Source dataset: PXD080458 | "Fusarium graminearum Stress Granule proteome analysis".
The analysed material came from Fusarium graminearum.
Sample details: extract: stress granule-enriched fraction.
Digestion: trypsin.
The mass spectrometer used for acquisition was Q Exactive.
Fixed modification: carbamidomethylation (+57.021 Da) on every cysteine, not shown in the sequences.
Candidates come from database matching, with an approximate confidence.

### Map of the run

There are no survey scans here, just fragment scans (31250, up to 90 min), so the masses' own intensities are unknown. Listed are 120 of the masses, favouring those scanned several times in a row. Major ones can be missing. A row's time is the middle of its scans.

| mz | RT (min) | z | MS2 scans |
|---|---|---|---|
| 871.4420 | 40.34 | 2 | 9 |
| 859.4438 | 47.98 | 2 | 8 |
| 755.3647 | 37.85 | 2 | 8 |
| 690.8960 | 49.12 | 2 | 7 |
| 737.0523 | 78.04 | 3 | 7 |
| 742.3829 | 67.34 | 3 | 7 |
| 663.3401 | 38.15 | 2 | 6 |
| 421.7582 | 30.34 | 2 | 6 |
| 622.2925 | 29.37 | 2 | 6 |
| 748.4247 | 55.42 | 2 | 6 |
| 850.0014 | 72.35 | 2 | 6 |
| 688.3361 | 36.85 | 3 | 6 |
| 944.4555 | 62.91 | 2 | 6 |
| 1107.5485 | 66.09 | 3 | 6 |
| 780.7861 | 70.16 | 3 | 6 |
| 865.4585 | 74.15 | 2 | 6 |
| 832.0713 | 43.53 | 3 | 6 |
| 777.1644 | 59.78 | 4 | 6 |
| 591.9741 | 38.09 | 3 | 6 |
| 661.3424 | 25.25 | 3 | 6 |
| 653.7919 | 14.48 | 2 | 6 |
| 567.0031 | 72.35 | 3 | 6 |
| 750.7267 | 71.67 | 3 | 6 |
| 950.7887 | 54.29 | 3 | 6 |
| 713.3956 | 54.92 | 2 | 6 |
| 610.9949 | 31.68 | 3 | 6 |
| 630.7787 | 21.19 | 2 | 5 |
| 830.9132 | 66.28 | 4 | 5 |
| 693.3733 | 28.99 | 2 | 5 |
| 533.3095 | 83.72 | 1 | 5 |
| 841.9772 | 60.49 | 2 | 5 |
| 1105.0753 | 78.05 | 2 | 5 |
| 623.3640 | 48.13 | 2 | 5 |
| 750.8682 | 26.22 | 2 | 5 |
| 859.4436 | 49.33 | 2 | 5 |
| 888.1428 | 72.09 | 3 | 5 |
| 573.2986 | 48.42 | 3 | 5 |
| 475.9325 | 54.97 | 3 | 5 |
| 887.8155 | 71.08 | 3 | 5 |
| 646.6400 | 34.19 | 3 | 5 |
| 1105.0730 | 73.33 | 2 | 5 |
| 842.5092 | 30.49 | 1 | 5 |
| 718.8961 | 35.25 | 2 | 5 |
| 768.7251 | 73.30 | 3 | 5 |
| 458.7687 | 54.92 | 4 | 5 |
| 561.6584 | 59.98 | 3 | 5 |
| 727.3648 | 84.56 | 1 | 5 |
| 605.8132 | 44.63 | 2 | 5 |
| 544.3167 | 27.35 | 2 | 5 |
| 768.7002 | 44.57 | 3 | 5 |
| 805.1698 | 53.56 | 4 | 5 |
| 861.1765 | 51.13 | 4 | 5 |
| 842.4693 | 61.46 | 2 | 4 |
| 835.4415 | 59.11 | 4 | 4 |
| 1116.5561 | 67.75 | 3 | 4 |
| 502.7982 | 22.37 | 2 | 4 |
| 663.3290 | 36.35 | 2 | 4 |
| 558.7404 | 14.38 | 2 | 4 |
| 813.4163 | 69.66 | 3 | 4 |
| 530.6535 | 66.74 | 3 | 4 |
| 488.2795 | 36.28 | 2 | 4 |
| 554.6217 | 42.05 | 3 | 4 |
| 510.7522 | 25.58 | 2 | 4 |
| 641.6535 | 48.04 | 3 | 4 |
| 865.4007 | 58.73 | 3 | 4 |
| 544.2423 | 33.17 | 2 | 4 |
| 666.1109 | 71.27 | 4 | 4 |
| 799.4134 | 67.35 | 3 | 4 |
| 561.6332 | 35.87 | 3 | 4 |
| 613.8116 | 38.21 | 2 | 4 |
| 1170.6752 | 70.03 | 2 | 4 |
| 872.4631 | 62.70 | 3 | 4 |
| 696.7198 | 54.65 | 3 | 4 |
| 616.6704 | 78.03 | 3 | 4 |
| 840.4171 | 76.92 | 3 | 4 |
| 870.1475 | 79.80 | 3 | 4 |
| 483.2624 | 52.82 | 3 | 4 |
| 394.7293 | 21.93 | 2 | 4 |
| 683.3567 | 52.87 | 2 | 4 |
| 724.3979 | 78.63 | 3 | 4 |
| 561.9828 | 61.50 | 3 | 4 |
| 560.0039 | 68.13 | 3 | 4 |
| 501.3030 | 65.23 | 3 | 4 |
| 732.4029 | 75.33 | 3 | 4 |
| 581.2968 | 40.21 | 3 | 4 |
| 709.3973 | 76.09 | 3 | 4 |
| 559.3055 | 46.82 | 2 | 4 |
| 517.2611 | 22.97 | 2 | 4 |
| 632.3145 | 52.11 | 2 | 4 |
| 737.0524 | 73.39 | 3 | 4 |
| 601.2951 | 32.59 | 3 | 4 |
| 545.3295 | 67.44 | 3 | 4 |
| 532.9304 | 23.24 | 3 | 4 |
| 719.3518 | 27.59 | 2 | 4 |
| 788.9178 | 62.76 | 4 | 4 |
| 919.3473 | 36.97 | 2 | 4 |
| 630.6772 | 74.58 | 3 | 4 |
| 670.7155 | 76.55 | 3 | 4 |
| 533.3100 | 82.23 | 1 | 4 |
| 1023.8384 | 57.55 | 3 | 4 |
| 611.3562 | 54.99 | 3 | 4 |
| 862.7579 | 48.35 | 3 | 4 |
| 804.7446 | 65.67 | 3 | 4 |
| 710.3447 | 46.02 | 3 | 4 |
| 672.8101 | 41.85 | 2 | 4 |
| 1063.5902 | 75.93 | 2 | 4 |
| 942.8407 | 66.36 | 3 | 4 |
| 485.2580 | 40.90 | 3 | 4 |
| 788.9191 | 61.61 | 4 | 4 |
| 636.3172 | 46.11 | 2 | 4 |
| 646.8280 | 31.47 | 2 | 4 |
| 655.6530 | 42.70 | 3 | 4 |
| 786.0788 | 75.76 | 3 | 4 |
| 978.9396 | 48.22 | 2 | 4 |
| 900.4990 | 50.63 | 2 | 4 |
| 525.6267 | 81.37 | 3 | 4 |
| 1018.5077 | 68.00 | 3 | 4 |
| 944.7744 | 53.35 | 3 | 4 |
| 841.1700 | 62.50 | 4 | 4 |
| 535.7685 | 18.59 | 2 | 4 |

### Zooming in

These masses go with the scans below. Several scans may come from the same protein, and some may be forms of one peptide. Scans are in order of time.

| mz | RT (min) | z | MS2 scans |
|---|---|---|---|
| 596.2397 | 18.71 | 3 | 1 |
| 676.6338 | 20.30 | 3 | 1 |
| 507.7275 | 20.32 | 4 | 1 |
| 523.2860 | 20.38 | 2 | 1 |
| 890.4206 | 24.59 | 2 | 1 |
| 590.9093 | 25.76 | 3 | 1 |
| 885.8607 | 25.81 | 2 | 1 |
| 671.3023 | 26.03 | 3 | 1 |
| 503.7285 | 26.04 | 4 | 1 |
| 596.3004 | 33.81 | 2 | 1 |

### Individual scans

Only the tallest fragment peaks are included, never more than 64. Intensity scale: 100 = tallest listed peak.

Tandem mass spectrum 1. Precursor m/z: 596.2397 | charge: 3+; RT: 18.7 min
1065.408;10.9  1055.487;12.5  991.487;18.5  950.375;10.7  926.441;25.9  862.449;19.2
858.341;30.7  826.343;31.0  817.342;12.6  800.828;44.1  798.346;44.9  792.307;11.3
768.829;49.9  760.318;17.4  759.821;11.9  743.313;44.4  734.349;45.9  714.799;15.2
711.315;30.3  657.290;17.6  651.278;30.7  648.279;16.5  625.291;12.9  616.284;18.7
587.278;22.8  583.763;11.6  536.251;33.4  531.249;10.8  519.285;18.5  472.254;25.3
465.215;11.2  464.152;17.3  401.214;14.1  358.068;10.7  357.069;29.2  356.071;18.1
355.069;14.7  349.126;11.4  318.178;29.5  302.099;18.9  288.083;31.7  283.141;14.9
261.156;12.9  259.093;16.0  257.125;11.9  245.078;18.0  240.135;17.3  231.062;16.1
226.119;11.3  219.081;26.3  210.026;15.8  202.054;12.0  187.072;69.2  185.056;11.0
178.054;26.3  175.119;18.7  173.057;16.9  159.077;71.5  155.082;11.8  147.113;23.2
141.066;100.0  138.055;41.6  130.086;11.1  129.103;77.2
Annotated peaks: y1 147.11 | y2 261.16 | y3 318.18 | y4 465.22 | y5 536.25 | y6 651.28 | y7 798.35 | y8 926.44 | y9 1055.49 | y11(2+) 657.29 | y12(2+) 714.80 | y13(2+) 743.31 | y14(2+) 800.83 | y15(2+) 858.34 | b2 187.07 | b3 302.10 | y1-H2O 129.10 | y1-NH3 130.09 | y4-CH4SO 401.21 | y5-CH4SO 472.25 | y6-CH4SO 587.28 | y7-CH4SO 734.35 | y8-CH4SO 862.45 | y9-CH4SO 991.49 | y10-H2O(2+) 583.76 | y11-CH4SO(2+) 625.29 | y11-H2O(2+) 648.28 | y13-CH4SO(2+) 711.32 | y14-CH4SO(2+) 768.83 | y14-NH3(2+) 792.31 | y15-CH4SO(2+) 826.34 | a2 159.08 | DDG internal 288.08
Interpretation: ADDGDEEEKFDAM[Oxidation]GNK
Posterior probability: 99%
Source protein: Elongation factor 3 (FUG_LOCUS416569, A0A2H3GMK4, Gibberella zeae)

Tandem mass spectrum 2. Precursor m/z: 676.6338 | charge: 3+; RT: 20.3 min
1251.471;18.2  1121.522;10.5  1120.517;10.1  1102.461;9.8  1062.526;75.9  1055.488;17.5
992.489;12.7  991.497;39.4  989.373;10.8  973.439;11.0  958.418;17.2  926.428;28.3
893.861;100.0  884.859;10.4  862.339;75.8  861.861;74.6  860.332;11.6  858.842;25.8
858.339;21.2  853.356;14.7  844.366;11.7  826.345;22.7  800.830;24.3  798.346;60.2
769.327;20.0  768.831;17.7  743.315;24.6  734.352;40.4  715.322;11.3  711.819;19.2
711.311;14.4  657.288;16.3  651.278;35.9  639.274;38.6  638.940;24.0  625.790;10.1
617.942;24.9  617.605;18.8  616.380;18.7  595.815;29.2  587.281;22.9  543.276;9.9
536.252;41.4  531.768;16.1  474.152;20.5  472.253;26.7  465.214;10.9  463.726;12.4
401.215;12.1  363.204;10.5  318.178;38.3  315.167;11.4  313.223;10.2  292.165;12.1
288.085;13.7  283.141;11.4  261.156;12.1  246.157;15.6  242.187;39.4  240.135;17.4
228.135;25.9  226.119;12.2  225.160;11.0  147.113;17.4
Relative to scan 1, this peptide measures about 241.18 Da heavier. Recurring here: that scan's y5, y6, y7, y9, y11(2+), y13(2+), y14(2+) and y15(2+). Shifted by that mass: scan 1's b3 to 543.28 (b5 here).
Annotated peaks: y1 147.11 | y2 261.16 | y3 318.18 | y4 465.21 | y5 536.25 | y6 651.28 | y7 798.35 | y8(2+) 463.73 | y9 1055.49 | y11(2+) 657.29 | y13(2+) 743.32 | y14(2+) 800.83 | y15(2+) 858.34 | y16(2+) 893.86 | y17(3+) 638.94 | b2 242.19 | b3 313.22 | b5 543.28 | b7 715.32 | b8 844.37 | b10 1102.46 | y4-CH4SO 401.22 | y5-CH4SO 472.25 | y6-CH4SO 587.28 | y7-CH4SO 734.35 | y13-CH4SO(2+) 711.31 | y14-CH4SO(2+) 768.83 | y15-CH4SO(2+) 826.35 | y16-CH4SO(2+) 861.86 | y16-H2O(2+) 884.86 | b2-NH3 225.16 | DDG internal 288.09 | KAD internal 315.17 | y17(3+) 13C 639.27 | y13-CH4SO(2+) 13C 711.82 | y14-CH4SO(2+) 13C 769.33 | y15(2+) 13C 858.84
Interpretation: LKADDGDEEEKFDAM[Oxidation]GNK
Posterior probability: 99%
Source protein: Elongation factor 3 (FUG_LOCUS416569, A0A2H3GMK4, Gibberella zeae)

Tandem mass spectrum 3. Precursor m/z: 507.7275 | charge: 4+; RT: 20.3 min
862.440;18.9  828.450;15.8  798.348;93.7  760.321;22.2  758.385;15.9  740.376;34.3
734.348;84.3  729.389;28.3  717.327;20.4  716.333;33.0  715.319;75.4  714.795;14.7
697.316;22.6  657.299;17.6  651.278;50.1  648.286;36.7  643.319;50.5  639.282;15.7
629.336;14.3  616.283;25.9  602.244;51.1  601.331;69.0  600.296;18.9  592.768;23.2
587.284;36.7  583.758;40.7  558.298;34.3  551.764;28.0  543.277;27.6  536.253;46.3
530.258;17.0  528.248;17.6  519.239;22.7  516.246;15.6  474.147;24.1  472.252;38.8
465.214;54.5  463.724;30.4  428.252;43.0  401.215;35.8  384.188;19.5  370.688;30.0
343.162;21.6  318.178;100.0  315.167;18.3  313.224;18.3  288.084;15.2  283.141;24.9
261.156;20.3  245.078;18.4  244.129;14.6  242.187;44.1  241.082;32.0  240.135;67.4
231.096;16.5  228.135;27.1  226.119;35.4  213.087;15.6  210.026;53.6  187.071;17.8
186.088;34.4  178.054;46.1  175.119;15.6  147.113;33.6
Same neutral mass as scan 2, at another charge and at about the same time. The peaks in common include scan 2's y1, y2, y3, y4, y5, y6, y7 and y8(2+).
Annotated peaks: y1 147.11 | y2 261.16 | y3 318.18 | y4 465.21 | y5 536.25 | y6 651.28 | y7 798.35 | y8(2+) 463.72 | y9(2+) 528.25 | y10(2+) 592.77 | y12(2+) 714.80 | b2 242.19 | b3 313.22 | b4 428.25 | b5 543.28 | b6 600.30 | b7 715.32 | y2-NH3 244.13 | y4-CH4SO 401.22 | y5-CH4SO 472.25 | y7-CH4SO 734.35 | y8-CH4SO 862.44 | y9-H2O(2+) 519.24 | y10-H2O(2+) 583.76 | y11-H2O(2+) 648.29 | b7-H2O 697.32 | AD internal 187.07 | DE internal 245.08 | DDG internal 288.08 | KAD internal 315.17
Interpretation: LKADDGDEEEKFDAM[Oxidation]GNK
Posterior probability: 99%
Source protein: Elongation factor 3 (FUG_LOCUS416569, A0A2H3GMK4, Gibberella zeae)

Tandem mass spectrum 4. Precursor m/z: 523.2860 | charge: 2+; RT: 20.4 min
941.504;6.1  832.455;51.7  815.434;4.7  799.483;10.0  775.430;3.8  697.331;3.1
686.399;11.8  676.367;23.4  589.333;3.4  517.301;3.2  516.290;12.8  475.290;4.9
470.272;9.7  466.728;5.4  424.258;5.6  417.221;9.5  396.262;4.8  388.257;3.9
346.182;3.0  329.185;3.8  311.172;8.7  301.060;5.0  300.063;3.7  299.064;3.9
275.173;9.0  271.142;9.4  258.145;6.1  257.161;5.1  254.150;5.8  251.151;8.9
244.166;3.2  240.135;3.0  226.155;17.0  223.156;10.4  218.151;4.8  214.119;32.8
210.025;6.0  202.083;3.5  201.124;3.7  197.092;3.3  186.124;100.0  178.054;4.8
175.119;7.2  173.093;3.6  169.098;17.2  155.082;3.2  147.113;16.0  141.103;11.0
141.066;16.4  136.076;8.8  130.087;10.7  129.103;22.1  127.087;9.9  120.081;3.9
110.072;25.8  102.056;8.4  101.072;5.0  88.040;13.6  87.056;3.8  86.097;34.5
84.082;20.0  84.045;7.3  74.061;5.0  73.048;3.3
Annotated peaks: y1 147.11 | y2 275.17 | y3 388.26 | y4 475.29 | y5 589.33 | y6 676.37 | y7 775.43 | y8 832.46 | b2 214.12 | b3 271.14 | y1-H2O 129.10 | y1-NH3 130.09 | y2-H2O 257.16 | y2-NH3 258.15 | y8-NH3 815.43 | b2-NH3 197.09 | a1 87.06 | a2 186.12 | SL internal 201.12 | SN internal 202.08 | SLQ-H2O internal 311.17 | SLQ internal 329.19 | imm(Q-NH3) 84.05 | imm(K-NH3) 84.08 | imm(L/I) 86.10 | imm(Q) 101.07
Interpretation: NVGVSNSLQK
Posterior probability: 99%
Source protein: Uncharacterized protein (FUG_LOCUS122055, A0A2H3HC78, Gibberella zeae)

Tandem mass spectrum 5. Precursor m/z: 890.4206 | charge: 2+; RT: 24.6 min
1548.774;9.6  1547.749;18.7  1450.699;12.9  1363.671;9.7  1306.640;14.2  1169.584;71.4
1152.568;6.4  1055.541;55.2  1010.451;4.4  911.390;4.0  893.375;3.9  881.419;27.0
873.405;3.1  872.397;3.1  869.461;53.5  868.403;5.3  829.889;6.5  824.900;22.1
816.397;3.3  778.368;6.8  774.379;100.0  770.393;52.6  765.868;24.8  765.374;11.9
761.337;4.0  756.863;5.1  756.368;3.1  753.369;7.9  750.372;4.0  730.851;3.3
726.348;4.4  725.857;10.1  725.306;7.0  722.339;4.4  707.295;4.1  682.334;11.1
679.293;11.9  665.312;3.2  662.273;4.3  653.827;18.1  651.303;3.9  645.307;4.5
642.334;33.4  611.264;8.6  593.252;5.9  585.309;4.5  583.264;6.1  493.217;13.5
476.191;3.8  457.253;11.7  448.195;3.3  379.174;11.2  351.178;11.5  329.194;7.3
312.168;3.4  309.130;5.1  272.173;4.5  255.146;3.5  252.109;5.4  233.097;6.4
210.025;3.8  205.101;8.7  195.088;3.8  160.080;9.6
Annotated peaks: y2 272.17 | y3 329.19 | y5 457.25 | y6 585.31 | y7 642.33 | y8 770.39 | y9 869.46 | y10 1055.54 | y11 1169.58 | y12 1306.64 | y12(2+) 653.83 | y13 1363.67 | y13(2+) 682.33 | y14 1450.70 | y14(2+) 725.86 | y15 1547.75 | y15(2+) 774.38 | y16(2+) 824.90 | b2 233.10 | b6 611.26 | b7 725.31 | b8 911.39 | b9 1010.45 | y2-NH3 255.15 | y3-NH3 312.17 | y8-NH3 753.37 | y11-NH3 1152.57 | y12-NH3(2+) 645.31 | y15-H2O(2+) 765.37 | y15-NH3(2+) 765.87 | y16-NH3(2+) 816.40 | b6-H2O 593.25 | b7-H2O 707.30 | b8-H2O 893.38 | a2 205.10 | a6 583.26 | prec-H2O(2+) 881.42 | GH internal 195.09 | HN internal 252.11 | GHN internal 309.13 | PSGH internal 379.17 | PSGHN internal 493.22 | PSGHNW internal 679.29
Interpretation: MTPSGHNWVQGQGAGPR
Posterior probability: 99%
Source protein: Elongation factor 3 (FUG_LOCUS416569, A0A2H3GMK4, Gibberella zeae)

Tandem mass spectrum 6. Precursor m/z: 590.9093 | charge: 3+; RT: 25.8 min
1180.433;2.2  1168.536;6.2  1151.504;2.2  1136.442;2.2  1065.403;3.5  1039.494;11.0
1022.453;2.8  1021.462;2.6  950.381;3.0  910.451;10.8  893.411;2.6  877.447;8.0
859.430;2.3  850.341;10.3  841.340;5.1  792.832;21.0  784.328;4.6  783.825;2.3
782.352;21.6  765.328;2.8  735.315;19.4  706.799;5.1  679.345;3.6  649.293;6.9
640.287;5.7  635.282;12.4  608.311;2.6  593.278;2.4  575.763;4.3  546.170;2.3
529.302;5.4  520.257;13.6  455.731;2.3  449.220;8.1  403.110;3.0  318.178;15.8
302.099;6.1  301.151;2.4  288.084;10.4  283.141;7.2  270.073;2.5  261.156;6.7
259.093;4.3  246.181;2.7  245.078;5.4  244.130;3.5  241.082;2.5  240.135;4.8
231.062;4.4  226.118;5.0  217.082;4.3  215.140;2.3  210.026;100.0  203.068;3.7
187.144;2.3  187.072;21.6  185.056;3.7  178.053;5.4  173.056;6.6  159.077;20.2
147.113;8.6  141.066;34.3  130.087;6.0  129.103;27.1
Against scan 1, the neutral mass is about 15.99 Da lighter. Shared peaks include that scan's b2, b3, y1, y2 and y3. Shifted by that mass: scan 1's y4 to 449.22, y5 to 520.26, y6 to 635.28, y7 to 782.35, y8 to 910.45.
Annotated peaks: y1 147.11 | y2 261.16 | y3 318.18 | y4 449.22 | y5 520.26 | y6 635.28 | y7 782.35 | y8 910.45 | y8(2+) 455.73 | y9 1039.49 | y10 1168.54 | y11(2+) 649.29 | y12(2+) 706.80 | y13(2+) 735.32 | y14(2+) 792.83 | y15(2+) 850.34 | b2 187.07 | b3 302.10 | b10 1136.44 | y1-H2O 129.10 | y1-NH3 130.09 | y2-NH3 244.13 | y3-NH3 301.15 | y7-NH3 765.33 | y10-NH3 1151.50 | y10-H2O(2+) 575.76 | y11-H2O(2+) 640.29 | y14-H2O(2+) 783.83 | y15-H2O(2+) 841.34 | a2 159.08 | DG internal 173.06 | DD-CO internal 203.07 | DE-CO internal 217.08 | DD internal 231.06 | EE-H2O internal 241.08 | DE internal 245.08 | EE internal 259.09 | DDG internal 288.08 | DDGD internal 403.11
Interpretation: ADDGDEEEKFDAMGNK
Posterior probability: 99%
Source protein: Elongation factor 3 (FUG_LOCUS416569, A0A2H3GMK4, Gibberella zeae)

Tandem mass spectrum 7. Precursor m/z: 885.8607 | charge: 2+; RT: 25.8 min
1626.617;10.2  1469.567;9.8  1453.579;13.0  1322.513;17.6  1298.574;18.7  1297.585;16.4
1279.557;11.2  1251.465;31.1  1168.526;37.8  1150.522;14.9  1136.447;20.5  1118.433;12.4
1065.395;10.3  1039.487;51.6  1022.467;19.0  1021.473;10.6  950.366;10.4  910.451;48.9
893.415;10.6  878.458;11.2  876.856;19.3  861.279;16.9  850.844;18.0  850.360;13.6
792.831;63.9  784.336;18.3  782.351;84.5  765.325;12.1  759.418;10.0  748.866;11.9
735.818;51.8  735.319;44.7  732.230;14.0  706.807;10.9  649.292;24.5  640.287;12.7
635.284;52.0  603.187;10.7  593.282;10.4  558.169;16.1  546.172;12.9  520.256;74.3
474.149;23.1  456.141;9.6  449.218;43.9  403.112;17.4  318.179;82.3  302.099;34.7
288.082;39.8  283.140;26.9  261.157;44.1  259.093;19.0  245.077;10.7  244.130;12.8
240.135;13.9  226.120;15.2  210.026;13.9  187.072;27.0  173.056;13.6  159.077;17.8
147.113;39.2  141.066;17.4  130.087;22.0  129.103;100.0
The same neutral mass as scan 6, at another charge and at about the same time. Recurring here: that scan's y7, y8, y9, y10, y11(2+), y12(2+), y13(2+) and y14(2+).
Annotated peaks: y1 147.11 | y2 261.16 | y3 318.18 | y4 449.22 | y5 520.26 | y6 635.28 | y7 782.35 | y8 910.45 | y9 1039.49 | y10 1168.53 | y11 1297.59 | y11(2+) 649.29 | y12(2+) 706.81 | y13(2+) 735.32 | y14(2+) 792.83 | b2 187.07 | b3 302.10 | b5 474.15 | b6 603.19 | b7 732.23 | b8 861.28 | b10 1136.45 | b11 1251.47 | b12 1322.51 | y1-H2O 129.10 | y1-NH3 130.09 | y2-NH3 244.13 | y7-NH3 765.33 | y8-NH3 893.42 | y9-H2O 1021.47 | y9-NH3 1022.47 | y10-H2O 1150.52 | y11-H2O 1279.56 | y11-H2O(2+) 640.29 | b5-H2O 456.14 | b10-H2O 1118.43 | a2 159.08 | prec-H2O(2+) 876.86 | DG internal 173.06 | DE internal 245.08 | EE internal 259.09 | DDG internal 288.08 | DDGD internal 403.11 | y13(2+) 13C 735.82
Interpretation: ADDGDEEEKFDAMGNK
Posterior probability: 99%
Source protein: Elongation factor 3 (FUG_LOCUS416569, A0A2H3GMK4, Gibberella zeae)

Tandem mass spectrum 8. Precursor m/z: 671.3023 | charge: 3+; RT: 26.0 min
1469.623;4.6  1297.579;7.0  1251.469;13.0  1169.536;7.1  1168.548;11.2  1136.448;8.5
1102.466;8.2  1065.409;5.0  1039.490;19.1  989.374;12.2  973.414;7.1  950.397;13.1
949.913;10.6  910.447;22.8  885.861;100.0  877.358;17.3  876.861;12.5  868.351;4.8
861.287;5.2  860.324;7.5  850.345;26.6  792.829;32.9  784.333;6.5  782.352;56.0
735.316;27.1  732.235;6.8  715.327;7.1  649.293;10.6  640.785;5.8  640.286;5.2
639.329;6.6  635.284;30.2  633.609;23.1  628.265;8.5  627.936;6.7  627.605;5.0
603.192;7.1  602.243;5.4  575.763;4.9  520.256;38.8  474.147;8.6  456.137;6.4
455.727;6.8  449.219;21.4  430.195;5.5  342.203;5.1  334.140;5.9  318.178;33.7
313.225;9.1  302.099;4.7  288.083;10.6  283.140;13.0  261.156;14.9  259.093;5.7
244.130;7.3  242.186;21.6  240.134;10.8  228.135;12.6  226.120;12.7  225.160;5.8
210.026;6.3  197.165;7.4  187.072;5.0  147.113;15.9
Relative to scan 2, this peptide measures about 15.99 Da lighter. The peaks in common include scan 2's b2, b3, b7, b10, y1, y2 and y3. Moved by the same mass, divided by the ion's charge: that scan's y4 to 449.22, y5 to 520.26, y6 to 635.28, y7 to 782.35, y8(2+) to 455.73.
Annotated peaks: y1 147.11 | y2 261.16 | y3 318.18 | y4 449.22 | y5 520.26 | y6 635.28 | y7 782.35 | y8 910.45 | y8(2+) 455.73 | y9 1039.49 | y11 1297.58 | y11(2+) 649.29 | y13 1469.62 | y13(2+) 735.32 | y14(2+) 792.83 | y15(2+) 850.35 | y16(2+) 885.86 | y17(2+) 949.91 | y17(3+) 633.61 | b2 242.19 | b3 313.23 | b7 715.33 | b9 973.41 | b10 1102.47 | y2-NH3 244.13 | y10-H2O(2+) 575.76 | y11-H2O(2+) 640.29 | y16-H2O(2+) 876.86 | b2-NH3 225.16 | AD internal 187.07 | EE internal 259.09 | DDG internal 288.08 | ADD internal 302.10 | FDA internal 334.14 | KADD internal 430.20 | y11-H2O(2+) 13C 640.79 | y16-H2O(2+) 13C 877.36
Interpretation: LKADDGDEEEKFDAMGNK
Posterior probability: 99%
Source protein: Elongation factor 3 (FUG_LOCUS416569, A0A2H3GMK4, Gibberella zeae)

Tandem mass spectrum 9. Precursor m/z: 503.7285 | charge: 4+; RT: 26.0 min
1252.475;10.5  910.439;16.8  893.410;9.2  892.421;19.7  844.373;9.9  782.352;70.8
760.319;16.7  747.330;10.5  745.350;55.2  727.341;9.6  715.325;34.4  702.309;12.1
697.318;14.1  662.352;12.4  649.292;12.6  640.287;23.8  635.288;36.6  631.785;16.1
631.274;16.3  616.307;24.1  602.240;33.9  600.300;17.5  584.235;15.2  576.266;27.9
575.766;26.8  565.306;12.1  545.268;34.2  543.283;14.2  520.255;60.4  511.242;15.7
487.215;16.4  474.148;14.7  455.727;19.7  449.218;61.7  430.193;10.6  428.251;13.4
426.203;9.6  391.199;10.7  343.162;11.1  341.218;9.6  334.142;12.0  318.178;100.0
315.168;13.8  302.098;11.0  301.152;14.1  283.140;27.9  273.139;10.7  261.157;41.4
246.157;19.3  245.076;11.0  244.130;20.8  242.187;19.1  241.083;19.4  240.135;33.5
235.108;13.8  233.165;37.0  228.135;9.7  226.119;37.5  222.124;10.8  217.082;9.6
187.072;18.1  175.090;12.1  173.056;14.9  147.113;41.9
The same neutral mass as scan 8, at another charge and at about the same time. The peaks in common include scan 8's y3, y4, y5, y6, y7, y8, y8(2+) and y11(2+).
Annotated peaks: y1 147.11 | y2 261.16 | y3 318.18 | y4 449.22 | y5 520.26 | y6 635.29 | y7 782.35 | y8 910.44 | y8(2+) 455.73 | y11(2+) 649.29 | b2 242.19 | b4 428.25 | b5 543.28 | b6 600.30 | b7 715.33 | b8 844.37 | b9(2+) 487.22 | y2-NH3 244.13 | y3-NH3 301.15 | y8-NH3 893.41 | y9-H2O(2+) 511.24 | y10-H2O(2+) 575.77 | y11-H2O(2+) 640.29 | b7-H2O 697.32 | DG internal 173.06 | AD internal 187.07 | DE-CO internal 217.08 | DE internal 245.08 | ADD internal 302.10 | KAD internal 315.17 | FDA internal 334.14 | KFD internal 391.20 | KADD internal 430.19 | y10-H2O(2+) 13C 576.27
Interpretation: LKADDGDEEEKFDAMGNK
Posterior probability: 99%
Source protein: Elongation factor 3 (FUG_LOCUS416569, A0A2H3GMK4, Gibberella zeae)

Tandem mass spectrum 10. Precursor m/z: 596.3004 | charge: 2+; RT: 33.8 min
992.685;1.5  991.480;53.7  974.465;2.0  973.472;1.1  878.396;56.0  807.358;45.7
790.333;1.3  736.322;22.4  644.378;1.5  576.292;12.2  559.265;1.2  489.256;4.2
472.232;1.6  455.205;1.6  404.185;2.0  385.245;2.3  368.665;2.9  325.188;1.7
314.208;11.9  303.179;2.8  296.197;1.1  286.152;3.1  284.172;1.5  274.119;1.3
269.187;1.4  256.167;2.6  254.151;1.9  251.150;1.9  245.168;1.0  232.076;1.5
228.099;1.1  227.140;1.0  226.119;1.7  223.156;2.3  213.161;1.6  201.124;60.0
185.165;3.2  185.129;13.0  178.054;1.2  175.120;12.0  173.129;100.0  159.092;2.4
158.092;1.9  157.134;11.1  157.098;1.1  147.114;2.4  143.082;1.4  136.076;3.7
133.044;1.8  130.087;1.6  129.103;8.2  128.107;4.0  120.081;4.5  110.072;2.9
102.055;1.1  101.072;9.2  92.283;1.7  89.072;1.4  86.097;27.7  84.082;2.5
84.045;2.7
Annotated peaks: y1 175.12 | y2 303.18 | y3 489.26 | y4 576.29 | y5 736.32 | y5(2+) 368.67 | y6 807.36 | y6(2+) 404.19 | y7 878.40 | y8 991.48 | b2 201.12 | b3 314.21 | b4 385.25 | y1-NH3 158.09 | y2-NH3 286.15 | y3-NH3 472.23 | y4-NH3 559.27 | y6-NH3 790.33 | y8-H2O 973.47 | b3-H2O 296.20 | a2 173.13 | AA internal 143.08 | LA-CO internal 157.13 | LA internal 185.13 | VL-CO internal 185.17 | VL internal 213.16 | AC internal 232.08 | LAA internal 256.17 | SW internal 274.12 | imm(Q-NH3) 84.05 | imm(L/I) 86.10 | imm(Q) 101.07 | imm(C(cam)) 133.04 | imm(W) 159.09
Interpretation: TVLAACSWQR
Posterior probability: 99%
Source protein: Elongation factor 3 (FUG_LOCUS416569, A0A2H3GMK4, Gibberella zeae)

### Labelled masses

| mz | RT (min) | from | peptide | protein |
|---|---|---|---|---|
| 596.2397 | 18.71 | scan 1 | ADDGDEEEKFDAM[Oxidation]GNK | Elongation factor 3 (A0A2H3GMK4) |
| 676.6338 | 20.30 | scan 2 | LKADDGDEEEKFDAM[Oxidation]GNK | Elongation factor 3 (A0A2H3GMK4) |
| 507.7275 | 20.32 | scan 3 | LKADDGDEEEKFDAM[Oxidation]GNK | Elongation factor 3 (A0A2H3GMK4) |
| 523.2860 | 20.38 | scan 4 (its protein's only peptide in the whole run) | NVGVSNSLQK | Uncharacterized protein (A0A2H3HC78) (rests on one peptide) |
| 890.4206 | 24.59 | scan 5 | MTPSGHNWVQGQGAGPR | Elongation factor 3 (A0A2H3GMK4) |
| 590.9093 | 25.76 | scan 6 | ADDGDEEEKFDAMGNK | Elongation factor 3 (A0A2H3GMK4) |
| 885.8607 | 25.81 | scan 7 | ADDGDEEEKFDAMGNK | Elongation factor 3 (A0A2H3GMK4) |
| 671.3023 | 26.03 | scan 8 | LKADDGDEEEKFDAMGNK | Elongation factor 3 (A0A2H3GMK4) |
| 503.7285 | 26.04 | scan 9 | LKADDGDEEEKFDAMGNK | Elongation factor 3 (A0A2H3GMK4) |
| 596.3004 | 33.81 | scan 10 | TVLAACSWQR | Elongation factor 3 (A0A2H3GMK4) |

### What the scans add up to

- Scans 1, 2, 3, 5, 6, 7, 8, 9 and 10: 4 peptides of Elongation factor 3 (FUG_LOCUS416569, A0A2H3GMK4, Gibberella zeae). These scans cover residues 916-925 and 982-1016 of its 1055 residues.